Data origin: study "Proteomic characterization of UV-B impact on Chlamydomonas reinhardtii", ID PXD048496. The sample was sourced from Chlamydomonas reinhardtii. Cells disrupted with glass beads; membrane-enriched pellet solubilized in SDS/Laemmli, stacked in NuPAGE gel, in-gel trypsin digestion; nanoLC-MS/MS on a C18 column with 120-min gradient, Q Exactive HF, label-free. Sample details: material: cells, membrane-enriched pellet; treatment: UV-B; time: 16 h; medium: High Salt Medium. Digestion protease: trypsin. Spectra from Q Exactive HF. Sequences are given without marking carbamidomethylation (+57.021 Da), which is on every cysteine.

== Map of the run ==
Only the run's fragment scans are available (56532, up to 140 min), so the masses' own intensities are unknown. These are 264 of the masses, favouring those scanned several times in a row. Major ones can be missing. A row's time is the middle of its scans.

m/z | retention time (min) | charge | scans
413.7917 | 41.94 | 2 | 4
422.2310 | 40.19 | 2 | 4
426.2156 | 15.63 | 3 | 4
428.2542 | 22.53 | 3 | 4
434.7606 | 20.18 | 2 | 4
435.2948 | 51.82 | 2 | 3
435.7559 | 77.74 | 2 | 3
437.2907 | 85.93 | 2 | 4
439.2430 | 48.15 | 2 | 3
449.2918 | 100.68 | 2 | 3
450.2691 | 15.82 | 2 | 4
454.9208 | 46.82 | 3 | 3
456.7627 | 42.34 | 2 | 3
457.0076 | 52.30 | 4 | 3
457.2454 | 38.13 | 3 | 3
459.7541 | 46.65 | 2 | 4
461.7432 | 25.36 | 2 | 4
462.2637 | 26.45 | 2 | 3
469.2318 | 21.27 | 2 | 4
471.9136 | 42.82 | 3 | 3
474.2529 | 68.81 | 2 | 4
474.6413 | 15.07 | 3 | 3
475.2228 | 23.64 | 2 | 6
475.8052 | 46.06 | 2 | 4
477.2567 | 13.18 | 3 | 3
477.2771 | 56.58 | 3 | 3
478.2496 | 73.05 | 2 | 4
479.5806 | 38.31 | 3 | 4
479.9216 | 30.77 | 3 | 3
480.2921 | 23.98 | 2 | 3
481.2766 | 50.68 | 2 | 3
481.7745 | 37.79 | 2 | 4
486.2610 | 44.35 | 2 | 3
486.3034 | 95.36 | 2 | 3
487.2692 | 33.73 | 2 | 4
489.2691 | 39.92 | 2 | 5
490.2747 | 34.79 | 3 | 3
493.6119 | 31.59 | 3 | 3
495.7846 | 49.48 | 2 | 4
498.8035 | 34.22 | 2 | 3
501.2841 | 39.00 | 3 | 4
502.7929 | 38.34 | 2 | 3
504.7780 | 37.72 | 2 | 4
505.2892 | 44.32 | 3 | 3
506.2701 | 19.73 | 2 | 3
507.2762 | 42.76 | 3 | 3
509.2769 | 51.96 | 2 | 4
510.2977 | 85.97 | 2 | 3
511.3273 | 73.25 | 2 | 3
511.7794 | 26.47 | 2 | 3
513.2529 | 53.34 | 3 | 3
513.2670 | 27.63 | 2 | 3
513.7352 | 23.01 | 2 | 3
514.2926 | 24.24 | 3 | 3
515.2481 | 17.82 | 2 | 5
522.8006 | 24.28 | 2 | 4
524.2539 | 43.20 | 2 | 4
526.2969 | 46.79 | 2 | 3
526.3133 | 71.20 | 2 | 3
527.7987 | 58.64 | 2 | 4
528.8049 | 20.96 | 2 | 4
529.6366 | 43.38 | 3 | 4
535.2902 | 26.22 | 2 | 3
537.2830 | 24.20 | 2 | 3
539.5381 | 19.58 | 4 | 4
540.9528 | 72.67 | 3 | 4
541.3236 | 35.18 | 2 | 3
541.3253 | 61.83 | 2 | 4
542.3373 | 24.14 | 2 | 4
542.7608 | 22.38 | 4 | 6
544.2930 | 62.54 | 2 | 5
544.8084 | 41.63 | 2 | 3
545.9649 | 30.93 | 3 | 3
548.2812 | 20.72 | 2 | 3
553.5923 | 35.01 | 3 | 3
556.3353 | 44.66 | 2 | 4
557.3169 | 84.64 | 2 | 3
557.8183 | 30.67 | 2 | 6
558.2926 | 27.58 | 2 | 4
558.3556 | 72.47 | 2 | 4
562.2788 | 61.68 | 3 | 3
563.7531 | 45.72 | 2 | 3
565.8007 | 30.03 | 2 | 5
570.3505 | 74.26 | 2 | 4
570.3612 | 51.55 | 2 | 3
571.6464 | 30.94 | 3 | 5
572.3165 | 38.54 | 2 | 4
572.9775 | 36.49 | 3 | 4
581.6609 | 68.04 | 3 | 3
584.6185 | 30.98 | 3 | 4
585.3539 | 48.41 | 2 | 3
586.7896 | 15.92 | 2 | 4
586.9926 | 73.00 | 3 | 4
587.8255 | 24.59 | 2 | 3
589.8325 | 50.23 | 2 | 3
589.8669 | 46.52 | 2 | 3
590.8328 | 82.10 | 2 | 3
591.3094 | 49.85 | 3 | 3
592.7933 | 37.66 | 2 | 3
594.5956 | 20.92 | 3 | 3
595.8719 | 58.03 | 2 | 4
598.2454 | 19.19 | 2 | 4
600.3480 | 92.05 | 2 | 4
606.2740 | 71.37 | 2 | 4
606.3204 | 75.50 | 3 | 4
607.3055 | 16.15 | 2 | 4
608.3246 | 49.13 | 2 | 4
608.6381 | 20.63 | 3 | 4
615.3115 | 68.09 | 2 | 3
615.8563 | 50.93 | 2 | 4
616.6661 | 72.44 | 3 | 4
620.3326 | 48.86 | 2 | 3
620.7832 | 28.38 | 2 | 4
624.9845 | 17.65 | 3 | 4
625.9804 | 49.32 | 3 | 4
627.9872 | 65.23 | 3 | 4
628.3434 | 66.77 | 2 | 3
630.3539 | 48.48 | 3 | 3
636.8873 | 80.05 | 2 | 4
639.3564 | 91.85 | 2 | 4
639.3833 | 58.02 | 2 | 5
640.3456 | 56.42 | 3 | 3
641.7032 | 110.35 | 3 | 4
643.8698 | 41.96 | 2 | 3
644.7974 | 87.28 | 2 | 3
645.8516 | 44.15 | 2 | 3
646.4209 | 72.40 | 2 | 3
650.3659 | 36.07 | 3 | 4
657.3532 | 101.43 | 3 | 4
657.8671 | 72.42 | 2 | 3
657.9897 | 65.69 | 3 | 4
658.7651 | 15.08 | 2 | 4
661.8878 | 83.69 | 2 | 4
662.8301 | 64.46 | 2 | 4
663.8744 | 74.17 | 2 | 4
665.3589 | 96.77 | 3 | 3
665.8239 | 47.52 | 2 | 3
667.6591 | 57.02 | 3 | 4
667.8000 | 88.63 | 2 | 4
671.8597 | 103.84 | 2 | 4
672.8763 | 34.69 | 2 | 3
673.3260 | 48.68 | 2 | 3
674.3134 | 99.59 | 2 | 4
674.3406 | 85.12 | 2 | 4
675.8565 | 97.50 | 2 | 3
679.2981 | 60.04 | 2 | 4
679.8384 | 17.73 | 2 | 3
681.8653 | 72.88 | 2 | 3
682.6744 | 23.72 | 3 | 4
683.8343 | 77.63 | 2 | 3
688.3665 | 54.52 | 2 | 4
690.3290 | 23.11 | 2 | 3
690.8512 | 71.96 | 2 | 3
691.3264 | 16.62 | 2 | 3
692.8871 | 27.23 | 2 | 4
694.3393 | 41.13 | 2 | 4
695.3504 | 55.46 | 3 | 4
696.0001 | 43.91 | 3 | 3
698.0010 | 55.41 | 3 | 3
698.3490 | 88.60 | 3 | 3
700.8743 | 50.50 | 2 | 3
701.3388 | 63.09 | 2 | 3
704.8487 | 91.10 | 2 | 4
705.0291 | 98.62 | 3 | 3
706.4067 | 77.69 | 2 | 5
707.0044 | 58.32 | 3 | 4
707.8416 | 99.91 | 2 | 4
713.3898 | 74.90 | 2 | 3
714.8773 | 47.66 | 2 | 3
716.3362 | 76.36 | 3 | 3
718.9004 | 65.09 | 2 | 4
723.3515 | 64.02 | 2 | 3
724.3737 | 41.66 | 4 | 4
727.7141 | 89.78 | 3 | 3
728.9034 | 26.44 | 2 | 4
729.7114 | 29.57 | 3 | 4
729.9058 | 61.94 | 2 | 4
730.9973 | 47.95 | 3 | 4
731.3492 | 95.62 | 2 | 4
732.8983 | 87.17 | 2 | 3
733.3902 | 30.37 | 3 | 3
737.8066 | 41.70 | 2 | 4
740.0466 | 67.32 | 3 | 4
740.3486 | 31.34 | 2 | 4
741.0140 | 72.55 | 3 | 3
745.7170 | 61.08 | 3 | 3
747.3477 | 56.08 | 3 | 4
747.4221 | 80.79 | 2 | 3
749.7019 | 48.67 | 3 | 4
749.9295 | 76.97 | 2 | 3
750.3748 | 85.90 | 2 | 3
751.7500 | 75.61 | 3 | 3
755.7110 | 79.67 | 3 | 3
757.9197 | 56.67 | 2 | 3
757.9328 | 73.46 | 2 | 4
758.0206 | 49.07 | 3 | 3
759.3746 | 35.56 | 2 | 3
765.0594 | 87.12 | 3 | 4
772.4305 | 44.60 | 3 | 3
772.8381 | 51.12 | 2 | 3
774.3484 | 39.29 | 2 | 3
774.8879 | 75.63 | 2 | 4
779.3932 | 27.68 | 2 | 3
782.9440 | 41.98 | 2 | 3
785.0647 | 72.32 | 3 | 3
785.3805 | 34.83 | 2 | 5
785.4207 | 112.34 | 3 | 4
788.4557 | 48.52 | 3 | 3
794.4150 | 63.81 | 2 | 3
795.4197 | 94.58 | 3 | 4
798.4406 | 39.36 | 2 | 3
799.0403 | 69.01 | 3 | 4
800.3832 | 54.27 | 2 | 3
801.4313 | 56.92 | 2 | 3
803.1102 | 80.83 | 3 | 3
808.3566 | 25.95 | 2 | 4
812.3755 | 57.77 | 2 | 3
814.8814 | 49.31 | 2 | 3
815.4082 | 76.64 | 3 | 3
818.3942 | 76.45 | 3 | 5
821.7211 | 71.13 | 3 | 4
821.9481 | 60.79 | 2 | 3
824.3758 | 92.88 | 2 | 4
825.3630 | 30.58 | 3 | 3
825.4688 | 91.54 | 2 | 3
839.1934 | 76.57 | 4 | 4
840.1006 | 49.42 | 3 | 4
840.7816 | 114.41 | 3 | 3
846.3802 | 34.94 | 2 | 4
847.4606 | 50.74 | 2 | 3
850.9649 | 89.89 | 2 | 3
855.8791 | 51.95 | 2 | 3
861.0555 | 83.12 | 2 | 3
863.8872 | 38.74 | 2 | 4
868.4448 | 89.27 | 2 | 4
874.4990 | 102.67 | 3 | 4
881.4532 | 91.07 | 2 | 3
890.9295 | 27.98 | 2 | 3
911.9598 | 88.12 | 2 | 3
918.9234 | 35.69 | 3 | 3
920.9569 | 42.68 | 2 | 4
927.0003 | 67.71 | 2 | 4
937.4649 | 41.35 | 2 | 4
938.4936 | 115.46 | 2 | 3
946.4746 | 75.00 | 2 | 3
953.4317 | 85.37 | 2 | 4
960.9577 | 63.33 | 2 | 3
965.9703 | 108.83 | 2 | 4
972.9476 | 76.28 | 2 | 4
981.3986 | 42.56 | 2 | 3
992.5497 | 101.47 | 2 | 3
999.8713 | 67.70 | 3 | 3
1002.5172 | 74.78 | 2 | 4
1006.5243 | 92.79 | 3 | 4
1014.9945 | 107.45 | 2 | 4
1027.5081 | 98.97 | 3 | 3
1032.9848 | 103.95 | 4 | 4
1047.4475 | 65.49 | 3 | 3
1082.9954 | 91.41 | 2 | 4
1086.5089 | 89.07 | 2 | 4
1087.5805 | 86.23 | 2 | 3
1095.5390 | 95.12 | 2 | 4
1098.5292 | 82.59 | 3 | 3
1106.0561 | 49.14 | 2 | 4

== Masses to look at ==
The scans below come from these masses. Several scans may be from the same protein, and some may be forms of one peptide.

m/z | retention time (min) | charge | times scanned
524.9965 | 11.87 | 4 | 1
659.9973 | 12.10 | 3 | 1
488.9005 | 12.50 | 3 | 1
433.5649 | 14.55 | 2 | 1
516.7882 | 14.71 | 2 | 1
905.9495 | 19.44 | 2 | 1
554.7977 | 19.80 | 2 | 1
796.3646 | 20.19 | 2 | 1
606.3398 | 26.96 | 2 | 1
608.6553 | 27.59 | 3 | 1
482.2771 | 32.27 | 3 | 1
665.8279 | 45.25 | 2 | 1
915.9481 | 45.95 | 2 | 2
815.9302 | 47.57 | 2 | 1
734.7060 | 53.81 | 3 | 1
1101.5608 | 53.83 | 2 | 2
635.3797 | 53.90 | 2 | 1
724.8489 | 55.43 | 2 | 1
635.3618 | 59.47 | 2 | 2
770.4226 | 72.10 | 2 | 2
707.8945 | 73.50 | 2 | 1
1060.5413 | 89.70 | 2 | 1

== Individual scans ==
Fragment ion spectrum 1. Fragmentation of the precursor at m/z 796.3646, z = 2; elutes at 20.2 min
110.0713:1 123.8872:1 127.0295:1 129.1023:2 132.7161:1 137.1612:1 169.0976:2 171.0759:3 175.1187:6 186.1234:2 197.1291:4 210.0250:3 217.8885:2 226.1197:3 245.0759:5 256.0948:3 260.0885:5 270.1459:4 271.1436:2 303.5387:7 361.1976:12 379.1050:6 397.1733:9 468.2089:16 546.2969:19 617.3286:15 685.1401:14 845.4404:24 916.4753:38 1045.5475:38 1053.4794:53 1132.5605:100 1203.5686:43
Best match: SGDEASEADLAAAAASR (99%)
Identified fragments:
mz,ion
175.1187,y1
245.0759,int. DE
260.0885,b3
546.2969,y6
617.3286,y7
845.4404,y9
916.4753,y10
1045.5475,y11
1132.5605,y12

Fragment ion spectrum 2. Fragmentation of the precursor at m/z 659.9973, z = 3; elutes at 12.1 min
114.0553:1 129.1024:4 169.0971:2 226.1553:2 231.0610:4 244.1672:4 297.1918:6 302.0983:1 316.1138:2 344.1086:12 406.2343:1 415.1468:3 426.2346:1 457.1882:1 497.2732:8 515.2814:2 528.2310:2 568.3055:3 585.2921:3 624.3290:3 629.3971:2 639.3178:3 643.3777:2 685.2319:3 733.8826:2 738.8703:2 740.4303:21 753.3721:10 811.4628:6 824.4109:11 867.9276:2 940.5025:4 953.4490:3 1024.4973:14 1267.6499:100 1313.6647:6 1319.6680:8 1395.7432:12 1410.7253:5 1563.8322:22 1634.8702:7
Best match: [Acetyl]-ADDAPAKPTEEAPKAEAPK (99%)
Identified fragments:
mz,ion
114.0553,b1
129.1024,y1-H2O
169.0971,int. AP
226.1553,y2-H2O
231.0610,int. DD
244.1672,y2
297.1918,y3-H2O
302.0983,int. DDA
316.1138,a3
344.1086,b3
406.2343,y8++
415.1468,b4
426.2346,y4-H2O
457.1882,int. PTEE
497.2732,y5-H2O
515.2814,y5
528.2310,int. PTEEA
643.3777,y6
733.8826,y14++
740.4303,y7
811.4628,y8
867.9276,b17++
940.5025,y9
1267.6499,y12
1395.7432,y13
1563.8322,y15
1634.8702,y16

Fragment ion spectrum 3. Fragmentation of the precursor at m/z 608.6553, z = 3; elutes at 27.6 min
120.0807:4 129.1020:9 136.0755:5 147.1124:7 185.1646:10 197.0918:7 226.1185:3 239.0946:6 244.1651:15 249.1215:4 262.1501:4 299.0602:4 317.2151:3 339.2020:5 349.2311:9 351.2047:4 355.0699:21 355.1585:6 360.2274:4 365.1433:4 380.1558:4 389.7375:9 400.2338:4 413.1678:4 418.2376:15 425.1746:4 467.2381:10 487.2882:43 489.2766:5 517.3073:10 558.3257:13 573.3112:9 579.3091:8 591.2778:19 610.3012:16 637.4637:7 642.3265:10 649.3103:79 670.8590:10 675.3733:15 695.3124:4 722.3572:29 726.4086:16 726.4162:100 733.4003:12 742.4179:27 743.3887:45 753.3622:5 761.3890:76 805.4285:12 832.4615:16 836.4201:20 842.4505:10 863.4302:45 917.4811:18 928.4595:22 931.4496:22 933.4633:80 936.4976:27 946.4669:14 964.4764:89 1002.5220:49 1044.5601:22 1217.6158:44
Best match: GRYPVSTVTTICNISR (90%)
Identified fragments:
mz,ion
136.0755,immonium Y
262.1501,y2
489.2766,y4
573.3112,b5
579.3091,b11-H2O++
642.3265,b6-H2O
649.3103,y5
733.4003,a7
743.3887,b7-H2O
761.3890,b7
842.4505,b8-H2O
863.4302,y7
946.4669,y8-H2O
964.4764,y8
1044.5601,b10-H2O

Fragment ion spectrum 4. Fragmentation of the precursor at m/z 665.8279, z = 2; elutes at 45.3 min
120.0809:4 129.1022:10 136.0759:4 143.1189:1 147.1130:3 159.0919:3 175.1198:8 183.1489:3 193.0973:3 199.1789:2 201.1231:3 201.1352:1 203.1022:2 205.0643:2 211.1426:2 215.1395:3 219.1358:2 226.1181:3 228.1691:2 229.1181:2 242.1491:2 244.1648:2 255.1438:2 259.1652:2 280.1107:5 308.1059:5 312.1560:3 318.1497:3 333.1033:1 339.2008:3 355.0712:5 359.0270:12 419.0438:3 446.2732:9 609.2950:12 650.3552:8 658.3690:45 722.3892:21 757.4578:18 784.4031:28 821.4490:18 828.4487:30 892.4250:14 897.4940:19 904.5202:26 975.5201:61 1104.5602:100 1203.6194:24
Best match: TTCFVLSM[Oxidation]LSR (70%)
Identified fragments:
mz,ion
120.0809,immonium F
175.1198,y1
203.1022,b2
609.2950,y5
722.3892,y6
757.4578,y7-CH4SO
821.4490,y7
892.4250,b8-CH4SO
904.5202,y8-CH4SO

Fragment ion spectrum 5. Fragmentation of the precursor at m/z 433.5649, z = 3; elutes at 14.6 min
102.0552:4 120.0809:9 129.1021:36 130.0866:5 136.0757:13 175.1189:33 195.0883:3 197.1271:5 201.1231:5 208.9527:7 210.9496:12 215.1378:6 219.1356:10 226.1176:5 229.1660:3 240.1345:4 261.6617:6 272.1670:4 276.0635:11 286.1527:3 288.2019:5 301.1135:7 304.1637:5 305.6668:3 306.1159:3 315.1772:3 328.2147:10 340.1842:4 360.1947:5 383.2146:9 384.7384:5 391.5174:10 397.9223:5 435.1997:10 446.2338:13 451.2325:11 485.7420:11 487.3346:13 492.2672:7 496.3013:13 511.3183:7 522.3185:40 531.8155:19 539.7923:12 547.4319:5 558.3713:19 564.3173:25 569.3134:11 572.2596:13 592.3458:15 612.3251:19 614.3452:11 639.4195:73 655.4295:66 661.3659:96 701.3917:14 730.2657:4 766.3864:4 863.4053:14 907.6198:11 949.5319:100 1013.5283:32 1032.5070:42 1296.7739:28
Best match: SKLDGHPLFER (75%)
Identified fragments:
mz,ion
102.0552,immonium E
120.0809,immonium F
175.1189,y1
226.1176,y3++
286.1527,y2-H2O
304.1637,y2
451.2325,y3
485.7420,y8++
564.3173,y4
661.3659,y5

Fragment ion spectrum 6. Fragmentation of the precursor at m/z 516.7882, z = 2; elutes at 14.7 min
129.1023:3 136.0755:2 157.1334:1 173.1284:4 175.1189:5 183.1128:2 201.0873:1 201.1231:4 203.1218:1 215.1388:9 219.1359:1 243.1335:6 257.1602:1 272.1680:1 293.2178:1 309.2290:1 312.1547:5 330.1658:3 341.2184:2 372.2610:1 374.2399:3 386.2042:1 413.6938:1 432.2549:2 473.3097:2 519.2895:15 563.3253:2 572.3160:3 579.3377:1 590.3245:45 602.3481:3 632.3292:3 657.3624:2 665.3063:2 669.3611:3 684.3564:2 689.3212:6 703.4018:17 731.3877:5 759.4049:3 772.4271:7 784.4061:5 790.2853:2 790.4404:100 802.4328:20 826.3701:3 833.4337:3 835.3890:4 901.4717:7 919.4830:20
Best match: LESIASSAVR (50%); else LESLASSAVR (50%)
The sequence fits with Ile and with Leu.
Identified fragments, taking the likeliest candidate:
mz,ion
173.1284,int. SI-CO
175.1189,y1
183.1128,int. SI-H2O
201.1231,int. SI
215.1388,a2
243.1335,b2
257.1602,y2-NH3
312.1547,b3-H2O
330.1658,b3
432.2549,y4
519.2895,y5
572.3160,y6-H2O
590.3245,y6
703.4018,y7
772.4271,y8-H2O
790.4404,y8
901.4717,y9-H2O
919.4830,y9

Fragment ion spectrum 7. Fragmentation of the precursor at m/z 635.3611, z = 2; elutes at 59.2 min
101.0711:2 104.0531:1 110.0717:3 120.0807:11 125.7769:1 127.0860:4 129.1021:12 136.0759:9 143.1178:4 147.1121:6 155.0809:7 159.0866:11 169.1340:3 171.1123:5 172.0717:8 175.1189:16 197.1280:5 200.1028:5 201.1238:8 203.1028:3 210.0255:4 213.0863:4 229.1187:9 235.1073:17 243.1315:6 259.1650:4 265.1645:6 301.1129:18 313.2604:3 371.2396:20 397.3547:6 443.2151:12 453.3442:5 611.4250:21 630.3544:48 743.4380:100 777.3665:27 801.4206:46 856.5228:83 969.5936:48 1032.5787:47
Best match: NGELLLLENVR (99%)
Identified fragments:
mz,ion
172.0717,b2
175.1189,y1
243.1315,int. EL
301.1129,b3
453.3442,int. LLLL
630.3544,y5
743.4380,y6
856.5228,y7

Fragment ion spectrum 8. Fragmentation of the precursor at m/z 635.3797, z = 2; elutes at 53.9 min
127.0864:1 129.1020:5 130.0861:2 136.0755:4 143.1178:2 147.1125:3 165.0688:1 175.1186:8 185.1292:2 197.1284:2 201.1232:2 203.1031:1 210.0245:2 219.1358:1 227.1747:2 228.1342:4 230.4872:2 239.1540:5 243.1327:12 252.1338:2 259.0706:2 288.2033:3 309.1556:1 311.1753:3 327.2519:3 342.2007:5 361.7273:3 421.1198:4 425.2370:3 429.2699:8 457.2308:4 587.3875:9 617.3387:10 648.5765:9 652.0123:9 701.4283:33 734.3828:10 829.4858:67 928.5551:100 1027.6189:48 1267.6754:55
Best match: ELVVQNLSVLR (98%)
Identified fragments:
mz,ion
175.1186,y1
201.1232,int. LS
228.1342,int. VQ
243.1327,b2
288.2033,y2
342.2007,b3
587.3875,y5
701.4283,y6
829.4858,y7
928.5551,y8
1027.6189,y9

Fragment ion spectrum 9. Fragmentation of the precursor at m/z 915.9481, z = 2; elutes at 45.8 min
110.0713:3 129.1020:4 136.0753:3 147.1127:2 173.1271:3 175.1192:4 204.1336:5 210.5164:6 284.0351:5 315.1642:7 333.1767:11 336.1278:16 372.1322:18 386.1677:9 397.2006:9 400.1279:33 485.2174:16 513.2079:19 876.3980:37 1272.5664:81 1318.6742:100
Best match: [Formyl]-M[Oxidation]SHISTGGGASLELLEGK (35%)
Identified fragments:
mz,ion
110.0713,immonium H
129.1020,y1-H2O
147.1127,y1
204.1336,y2
315.1642,y3-H2O
333.1767,y3
336.1278,b3-CH4SO
372.1322,a3
400.1279,b3
485.2174,a4
513.2079,b4
1318.6742,y14

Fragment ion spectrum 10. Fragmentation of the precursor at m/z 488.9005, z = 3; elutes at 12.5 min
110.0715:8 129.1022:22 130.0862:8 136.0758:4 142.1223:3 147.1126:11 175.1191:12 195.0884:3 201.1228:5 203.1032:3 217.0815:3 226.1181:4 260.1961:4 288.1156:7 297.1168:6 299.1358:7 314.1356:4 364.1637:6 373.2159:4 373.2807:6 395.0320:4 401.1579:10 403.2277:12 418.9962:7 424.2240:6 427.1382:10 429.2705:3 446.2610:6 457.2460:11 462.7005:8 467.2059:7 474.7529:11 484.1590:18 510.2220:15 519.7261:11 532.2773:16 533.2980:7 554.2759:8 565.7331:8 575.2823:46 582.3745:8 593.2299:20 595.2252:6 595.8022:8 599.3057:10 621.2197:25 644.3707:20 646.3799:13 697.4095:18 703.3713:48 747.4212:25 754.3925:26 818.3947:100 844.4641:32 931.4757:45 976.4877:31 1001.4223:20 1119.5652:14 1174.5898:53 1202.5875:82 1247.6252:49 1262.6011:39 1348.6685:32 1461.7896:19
Best match: [Formyl]-TCHGHPTLSEAVK (80%)
Identified fragments:
mz,ion
110.0715,immonium H
129.1022,y1-H2O
130.0862,y1-NH3
147.1126,y1
401.1579,b7-H2O++
427.1382,b3
446.2610,y4
484.1590,b4
510.2220,b9++
533.2980,y5
565.7331,b10-H2O++
621.2197,b5
646.3799,y6
747.4212,y7
844.4641,y8
1001.4223,b9-H2O

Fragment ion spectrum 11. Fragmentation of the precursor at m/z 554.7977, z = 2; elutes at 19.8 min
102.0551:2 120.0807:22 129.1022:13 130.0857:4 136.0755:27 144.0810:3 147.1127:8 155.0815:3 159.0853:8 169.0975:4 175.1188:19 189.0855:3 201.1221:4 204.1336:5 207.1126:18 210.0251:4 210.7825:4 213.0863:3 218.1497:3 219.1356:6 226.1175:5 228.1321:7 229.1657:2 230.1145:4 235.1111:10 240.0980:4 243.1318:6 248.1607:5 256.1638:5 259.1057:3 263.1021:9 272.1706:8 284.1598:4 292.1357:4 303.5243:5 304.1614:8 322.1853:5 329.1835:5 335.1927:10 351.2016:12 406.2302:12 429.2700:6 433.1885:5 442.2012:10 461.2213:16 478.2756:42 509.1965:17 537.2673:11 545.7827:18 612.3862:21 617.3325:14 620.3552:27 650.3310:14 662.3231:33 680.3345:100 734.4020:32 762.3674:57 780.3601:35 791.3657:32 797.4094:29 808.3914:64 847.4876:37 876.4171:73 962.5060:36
Best match: unidentified

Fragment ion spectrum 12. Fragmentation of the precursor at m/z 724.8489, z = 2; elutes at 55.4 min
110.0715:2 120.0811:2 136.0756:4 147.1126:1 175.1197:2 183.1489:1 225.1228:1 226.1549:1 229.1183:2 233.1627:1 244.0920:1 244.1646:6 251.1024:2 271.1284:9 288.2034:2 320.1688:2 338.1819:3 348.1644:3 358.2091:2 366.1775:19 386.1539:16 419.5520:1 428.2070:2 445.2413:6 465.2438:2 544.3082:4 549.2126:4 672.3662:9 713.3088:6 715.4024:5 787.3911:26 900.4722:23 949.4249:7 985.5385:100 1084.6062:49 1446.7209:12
Best match: [Formyl]-ELDYLDGAVSNPK (90%)
Identified fragments:
mz,ion
136.0756,immonium Y
147.1126,y1
226.1549,y2-H2O
244.0920,int. DGA
244.1646,y2
271.1284,b2
358.2091,y3
386.1539,b3
428.2070,y4-NH3
445.2413,y4
544.3082,y5
549.2126,b4
672.3662,y7
787.3911,y8
900.4722,y9

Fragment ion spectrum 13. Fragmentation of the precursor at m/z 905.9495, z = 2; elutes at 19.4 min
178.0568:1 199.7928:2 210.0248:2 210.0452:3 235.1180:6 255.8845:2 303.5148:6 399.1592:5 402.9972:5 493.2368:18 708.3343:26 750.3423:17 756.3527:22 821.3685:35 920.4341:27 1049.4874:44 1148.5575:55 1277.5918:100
Best match: LVSPHEVEVAAADGSSSR (90%)
Identified fragments:
mz,ion
235.1180,int. PH
493.2368,y5
750.3423,y8
756.3527,y15++
821.3685,y9
920.4341,y10
1049.4874,y11
1148.5575,y12
1277.5918,y13

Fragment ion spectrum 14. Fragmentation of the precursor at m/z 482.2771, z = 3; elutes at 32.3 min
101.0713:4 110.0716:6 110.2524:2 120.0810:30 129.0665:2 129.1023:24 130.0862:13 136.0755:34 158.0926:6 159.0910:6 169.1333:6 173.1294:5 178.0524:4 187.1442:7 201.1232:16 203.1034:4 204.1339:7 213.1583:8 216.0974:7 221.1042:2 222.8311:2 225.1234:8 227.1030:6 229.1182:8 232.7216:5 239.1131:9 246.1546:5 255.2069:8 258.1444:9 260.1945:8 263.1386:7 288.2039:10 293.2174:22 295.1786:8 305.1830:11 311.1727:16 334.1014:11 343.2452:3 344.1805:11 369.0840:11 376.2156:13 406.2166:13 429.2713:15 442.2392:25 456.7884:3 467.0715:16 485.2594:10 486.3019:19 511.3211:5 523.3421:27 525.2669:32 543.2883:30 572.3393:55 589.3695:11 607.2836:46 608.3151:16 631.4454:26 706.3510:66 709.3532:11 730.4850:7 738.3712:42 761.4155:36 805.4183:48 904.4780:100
Best match: VGASLIVVYTHTGK (99%)
Identified fragments:
mz,ion
110.0716,immonium H
129.1023,a2
130.0862,y1-NH3
136.0755,immonium Y
204.1339,y2
216.0974,int. GAS
263.1386,y5-H2O++
305.1830,y3
442.2392,y4
543.2883,y5
706.3510,y6
805.4183,y7
904.4780,y8

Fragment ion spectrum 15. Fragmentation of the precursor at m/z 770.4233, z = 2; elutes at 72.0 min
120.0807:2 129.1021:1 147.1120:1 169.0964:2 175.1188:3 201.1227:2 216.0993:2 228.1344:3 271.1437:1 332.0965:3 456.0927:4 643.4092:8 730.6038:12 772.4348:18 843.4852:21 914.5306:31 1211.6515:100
Best match: LNTPAEAAELLELR (90%)
Identified fragments:
mz,ion
169.0964,int. PA
175.1188,y1
216.0993,int. NT
228.1344,b2
643.4092,y5
843.4852,y7
914.5306,y8
1211.6515,y11

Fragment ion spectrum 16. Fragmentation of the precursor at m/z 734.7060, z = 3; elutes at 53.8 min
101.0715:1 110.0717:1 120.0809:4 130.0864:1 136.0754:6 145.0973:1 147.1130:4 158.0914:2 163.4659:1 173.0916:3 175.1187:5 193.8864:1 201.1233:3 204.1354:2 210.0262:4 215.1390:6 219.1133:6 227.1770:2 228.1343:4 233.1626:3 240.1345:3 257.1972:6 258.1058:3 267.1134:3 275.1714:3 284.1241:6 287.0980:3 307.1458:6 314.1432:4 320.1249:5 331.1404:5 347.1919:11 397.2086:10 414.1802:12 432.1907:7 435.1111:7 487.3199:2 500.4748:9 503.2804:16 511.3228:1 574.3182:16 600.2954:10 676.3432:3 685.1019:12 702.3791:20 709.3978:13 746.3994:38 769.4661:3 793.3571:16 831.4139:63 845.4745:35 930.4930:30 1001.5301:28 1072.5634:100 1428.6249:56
Best match: GCITIIGGGDSVAAVEQAGVAEK (99%)
Identified fragments:
mz,ion
101.0715,immonium Q
130.0864,y1-NH3
147.1130,y1
215.1390,int. IT
227.1770,int. II
228.1343,int. IGG
258.1058,int. EQ
287.0980,int. GGGD
331.1404,b3
347.1919,y3
414.1802,b4-H2O
432.1907,b4
503.2804,y5
574.3182,y6
702.3791,y7
831.4139,y8
930.4930,y9
1001.5301,y10
1072.5634,y11

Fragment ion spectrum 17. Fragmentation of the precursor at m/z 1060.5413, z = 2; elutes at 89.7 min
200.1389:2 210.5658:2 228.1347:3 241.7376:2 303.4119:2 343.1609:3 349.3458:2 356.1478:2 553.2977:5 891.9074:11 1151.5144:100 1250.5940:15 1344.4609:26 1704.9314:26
Best match: NLDLTSILVPEEDGAFTGTK (90%)
Identified fragments:
mz,ion
200.1389,a2
228.1347,b2
343.1609,b3
356.1478,int. PEE
553.2977,y5
1151.5144,y11
1250.5940,y12

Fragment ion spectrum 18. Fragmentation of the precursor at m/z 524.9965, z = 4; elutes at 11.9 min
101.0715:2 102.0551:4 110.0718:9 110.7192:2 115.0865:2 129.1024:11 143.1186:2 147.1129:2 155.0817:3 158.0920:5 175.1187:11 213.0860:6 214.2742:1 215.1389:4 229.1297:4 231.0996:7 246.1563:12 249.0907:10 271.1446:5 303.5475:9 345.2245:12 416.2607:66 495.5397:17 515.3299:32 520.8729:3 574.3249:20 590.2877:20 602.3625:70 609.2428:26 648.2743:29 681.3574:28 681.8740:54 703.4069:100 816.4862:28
Best match: M[Oxidation]EEEASEQHGHITSVAVAR (99%)
Identified fragments:
mz,ion
101.0715,immonium Q
102.0551,immonium E
110.0718,immonium H
158.0920,y1-NH3
175.1187,y1
213.0860,b2-CH4SO
215.1389,int. IT
229.1297,y2-NH3
246.1563,y2
249.0907,a2
345.2245,y3
416.2607,y4
515.3299,y5
574.3249,y11++
602.3625,y6
703.4069,y7
816.4862,y8

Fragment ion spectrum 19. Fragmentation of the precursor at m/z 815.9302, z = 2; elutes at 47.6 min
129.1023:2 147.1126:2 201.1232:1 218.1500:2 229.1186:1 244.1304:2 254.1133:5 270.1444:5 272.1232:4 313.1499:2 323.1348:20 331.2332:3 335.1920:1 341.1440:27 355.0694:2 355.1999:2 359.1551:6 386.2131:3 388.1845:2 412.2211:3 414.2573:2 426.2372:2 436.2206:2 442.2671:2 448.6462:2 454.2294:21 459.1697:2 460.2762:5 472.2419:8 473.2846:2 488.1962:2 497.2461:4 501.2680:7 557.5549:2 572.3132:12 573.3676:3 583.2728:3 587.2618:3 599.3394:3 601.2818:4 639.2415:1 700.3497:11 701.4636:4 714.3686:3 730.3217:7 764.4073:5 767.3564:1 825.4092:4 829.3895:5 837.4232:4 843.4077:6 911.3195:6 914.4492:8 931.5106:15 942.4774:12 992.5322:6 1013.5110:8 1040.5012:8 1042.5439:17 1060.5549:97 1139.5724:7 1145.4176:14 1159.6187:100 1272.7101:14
Best match: [Formyl]-VGSSLVEDDKIELAK (90%)
Identified fragments:
mz,ion
129.1023,y1-H2O
147.1126,y1
201.1232,y2-NH3
218.1500,y2
229.1186,int. VE
244.1304,a3
254.1133,b3-H2O
272.1232,b3
331.2332,y3
341.1440,b4-H2O
359.1551,b4
442.2671,y4-H2O
454.2294,b5-H2O
459.1697,int. VEDD
460.2762,y4
472.2419,b5
488.1962,int. EDDK
573.3676,y5
700.3497,b7
701.4636,y6
931.5106,y8
1040.5012,b10-H2O
1042.5439,y9-H2O
1060.5549,y9
1159.6187,y10
1272.7101,y11

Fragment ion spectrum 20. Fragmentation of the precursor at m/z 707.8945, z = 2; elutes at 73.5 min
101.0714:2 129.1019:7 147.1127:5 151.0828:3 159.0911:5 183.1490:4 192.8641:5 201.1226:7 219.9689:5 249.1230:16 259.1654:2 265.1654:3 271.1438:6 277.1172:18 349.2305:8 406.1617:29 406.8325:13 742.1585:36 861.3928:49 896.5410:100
Best match: FEELPLSPELLK (90%)
Identified fragments:
mz,ion
129.1019,y1-H2O
147.1127,y1
201.1226,int. LS
249.1230,a2
277.1172,b2
406.1617,b3
896.5410,y8

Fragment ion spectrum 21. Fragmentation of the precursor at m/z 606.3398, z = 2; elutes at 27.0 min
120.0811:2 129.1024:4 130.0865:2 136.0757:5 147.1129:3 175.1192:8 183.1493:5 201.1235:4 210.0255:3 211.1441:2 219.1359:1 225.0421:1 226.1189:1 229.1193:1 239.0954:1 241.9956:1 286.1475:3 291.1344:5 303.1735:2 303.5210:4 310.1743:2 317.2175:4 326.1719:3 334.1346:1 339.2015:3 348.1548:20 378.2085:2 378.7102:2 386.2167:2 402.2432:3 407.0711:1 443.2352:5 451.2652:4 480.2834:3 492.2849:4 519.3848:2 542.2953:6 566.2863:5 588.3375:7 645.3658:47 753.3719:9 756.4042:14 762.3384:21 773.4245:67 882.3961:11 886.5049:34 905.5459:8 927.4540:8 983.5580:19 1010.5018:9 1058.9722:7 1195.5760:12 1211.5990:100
Best match: DLPLQGSVVQR (99%)
Identified fragments:
mz,ion
175.1192,y1
183.1493,int. LP-CO
201.1235,a2
211.1441,int. LP
229.1193,b2
286.1475,y2-NH3
303.1735,y2
326.1719,b3
339.2015,int. PLQ
378.2085,y7-H2O++
378.7102,y7-NH3++
402.2432,y3
492.2849,y9++
588.3375,y5
645.3658,y6
756.4042,y7-NH3
773.4245,y7
886.5049,y8
983.5580,y9

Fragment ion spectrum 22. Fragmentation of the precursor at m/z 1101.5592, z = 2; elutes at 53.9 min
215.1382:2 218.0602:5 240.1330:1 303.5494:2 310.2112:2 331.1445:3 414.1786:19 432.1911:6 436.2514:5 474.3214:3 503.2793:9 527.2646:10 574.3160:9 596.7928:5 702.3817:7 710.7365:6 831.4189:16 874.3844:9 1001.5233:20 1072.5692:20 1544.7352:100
The same neutral mass as scan 16, at another charge and at about the same time. Recurring here: scan 16's b3, b4, y5, y6, y7, y8, y10 and y11.
Best match: GCITIIGGGDSVAAVEQAGVAEK (90%)
Identified fragments:
mz,ion
215.1382,int. IT
218.0602,b2
331.1445,b3
414.1786,b4-H2O
432.1911,b4
503.2793,y5
527.2646,b5-H2O
574.3160,y6
702.3817,y7
831.4189,y8
1001.5233,y10
1072.5692,y11
1544.7352,y17

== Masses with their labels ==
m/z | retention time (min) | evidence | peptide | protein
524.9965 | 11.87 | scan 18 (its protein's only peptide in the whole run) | M[Oxidation]EEEASEQHGHITSVAVAR | Uncharacterized protein (A8J3X9) (rests on one peptide)
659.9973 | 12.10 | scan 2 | [Acetyl]-ADDAPAKPTEEAPKAEAPK | RNA helicase (A0A2K3DRJ8)
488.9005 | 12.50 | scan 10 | [Formyl]-TCHGHPTLSEAVK (uncertain) | Dihydrolipoyl dehydrogenase (A8J1T4), if the peptide is right
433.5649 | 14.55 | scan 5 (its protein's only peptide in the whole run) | SKLDGHPLFER (uncertain) | tRNA (guanine-N(7)-)-methyltransferase (A0A2K3DIL4), if the peptide is right (rests on one peptide)
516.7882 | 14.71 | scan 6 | LESIASSAVR (I or L uncertain) | Pyruvate kinase (A0A2K3DPM5)
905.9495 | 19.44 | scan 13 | LVSPHEVEVAAADGSSSR | Dihydrolipoyl dehydrogenase (A8J1T4)
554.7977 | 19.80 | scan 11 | not assigned | -
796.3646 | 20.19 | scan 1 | SGDEASEADLAAAAASR | protein disulfide-isomerase (A0A2K3DJK2)
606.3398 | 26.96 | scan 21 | DLPLQGSVVQR | Uncharacterized protein (A0A2K3DI58)
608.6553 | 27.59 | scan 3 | GRYPVSTVTTICNISR | Pyruvate kinase (A0A2K3DPM5)
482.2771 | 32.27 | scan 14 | VGASLIVVYTHTGK | Pyruvate kinase (A0A2K3DPM5)
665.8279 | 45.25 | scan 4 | TTCFVLSM[Oxidation]LSR (uncertain) | RNA helicase (A0A2K3DRJ8), if the peptide is right
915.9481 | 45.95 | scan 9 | [Formyl]-M[Oxidation]SHISTGGGASLELLEGK (only a guess) | Phosphoglycerate kinase, chloroplastic (P41758), if the peptide is right
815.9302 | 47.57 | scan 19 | [Formyl]-VGSSLVEDDKIELAK | Phosphoglycerate kinase, chloroplastic (P41758)
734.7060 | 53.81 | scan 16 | GCITIIGGGDSVAAVEQAGVAEK | Phosphoglycerate kinase, chloroplastic (P41758)
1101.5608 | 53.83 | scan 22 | GCITIIGGGDSVAAVEQAGVAEK | Phosphoglycerate kinase, chloroplastic (P41758)
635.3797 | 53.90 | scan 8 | ELVVQNLSVLR | RNA helicase (A0A2K3DRJ8)
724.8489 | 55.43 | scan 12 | [Formyl]-ELDYLDGAVSNPK | Phosphoglycerate kinase, chloroplastic (P41758)
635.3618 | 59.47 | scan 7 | NGELLLLENVR | a variant or close relative of Phosphoglycerate kinase, chloroplastic (P41758)
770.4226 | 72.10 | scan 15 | LNTPAEAAELLELR | ER membrane protein complex subunit 1 (A0A2K3E7I4)
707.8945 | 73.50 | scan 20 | FEELPLSPELLK | RNA helicase (A0A2K3DRJ8)
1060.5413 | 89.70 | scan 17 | NLDLTSILVPEEDGAFTGTK | Pyruvate kinase (A0A2K3DPM5)

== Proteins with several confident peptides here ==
- Scans 2, 8 and 20: 3 peptides of RNA helicase (CHLRE_06g306850v5, A0A2K3DRJ8). These scans cover residues 2-20, 107-118 and 187-197 of its 504 residues. Scan 4 may belong here too.
- Scans 3, 6, 14 and 17: 4 peptides of Pyruvate kinase (CHLRE_06g280950v5, A0A2K3DPM5). These scans cover residues 10-29, 367-382, 522-531 and 536-549 of its 732 residues.
- Scans 7, 12, 16, 19 and 22: 4 peptides of Phosphoglycerate kinase, chloroplastic (P41758) or of its close relatives. Scan 9 may belong here too.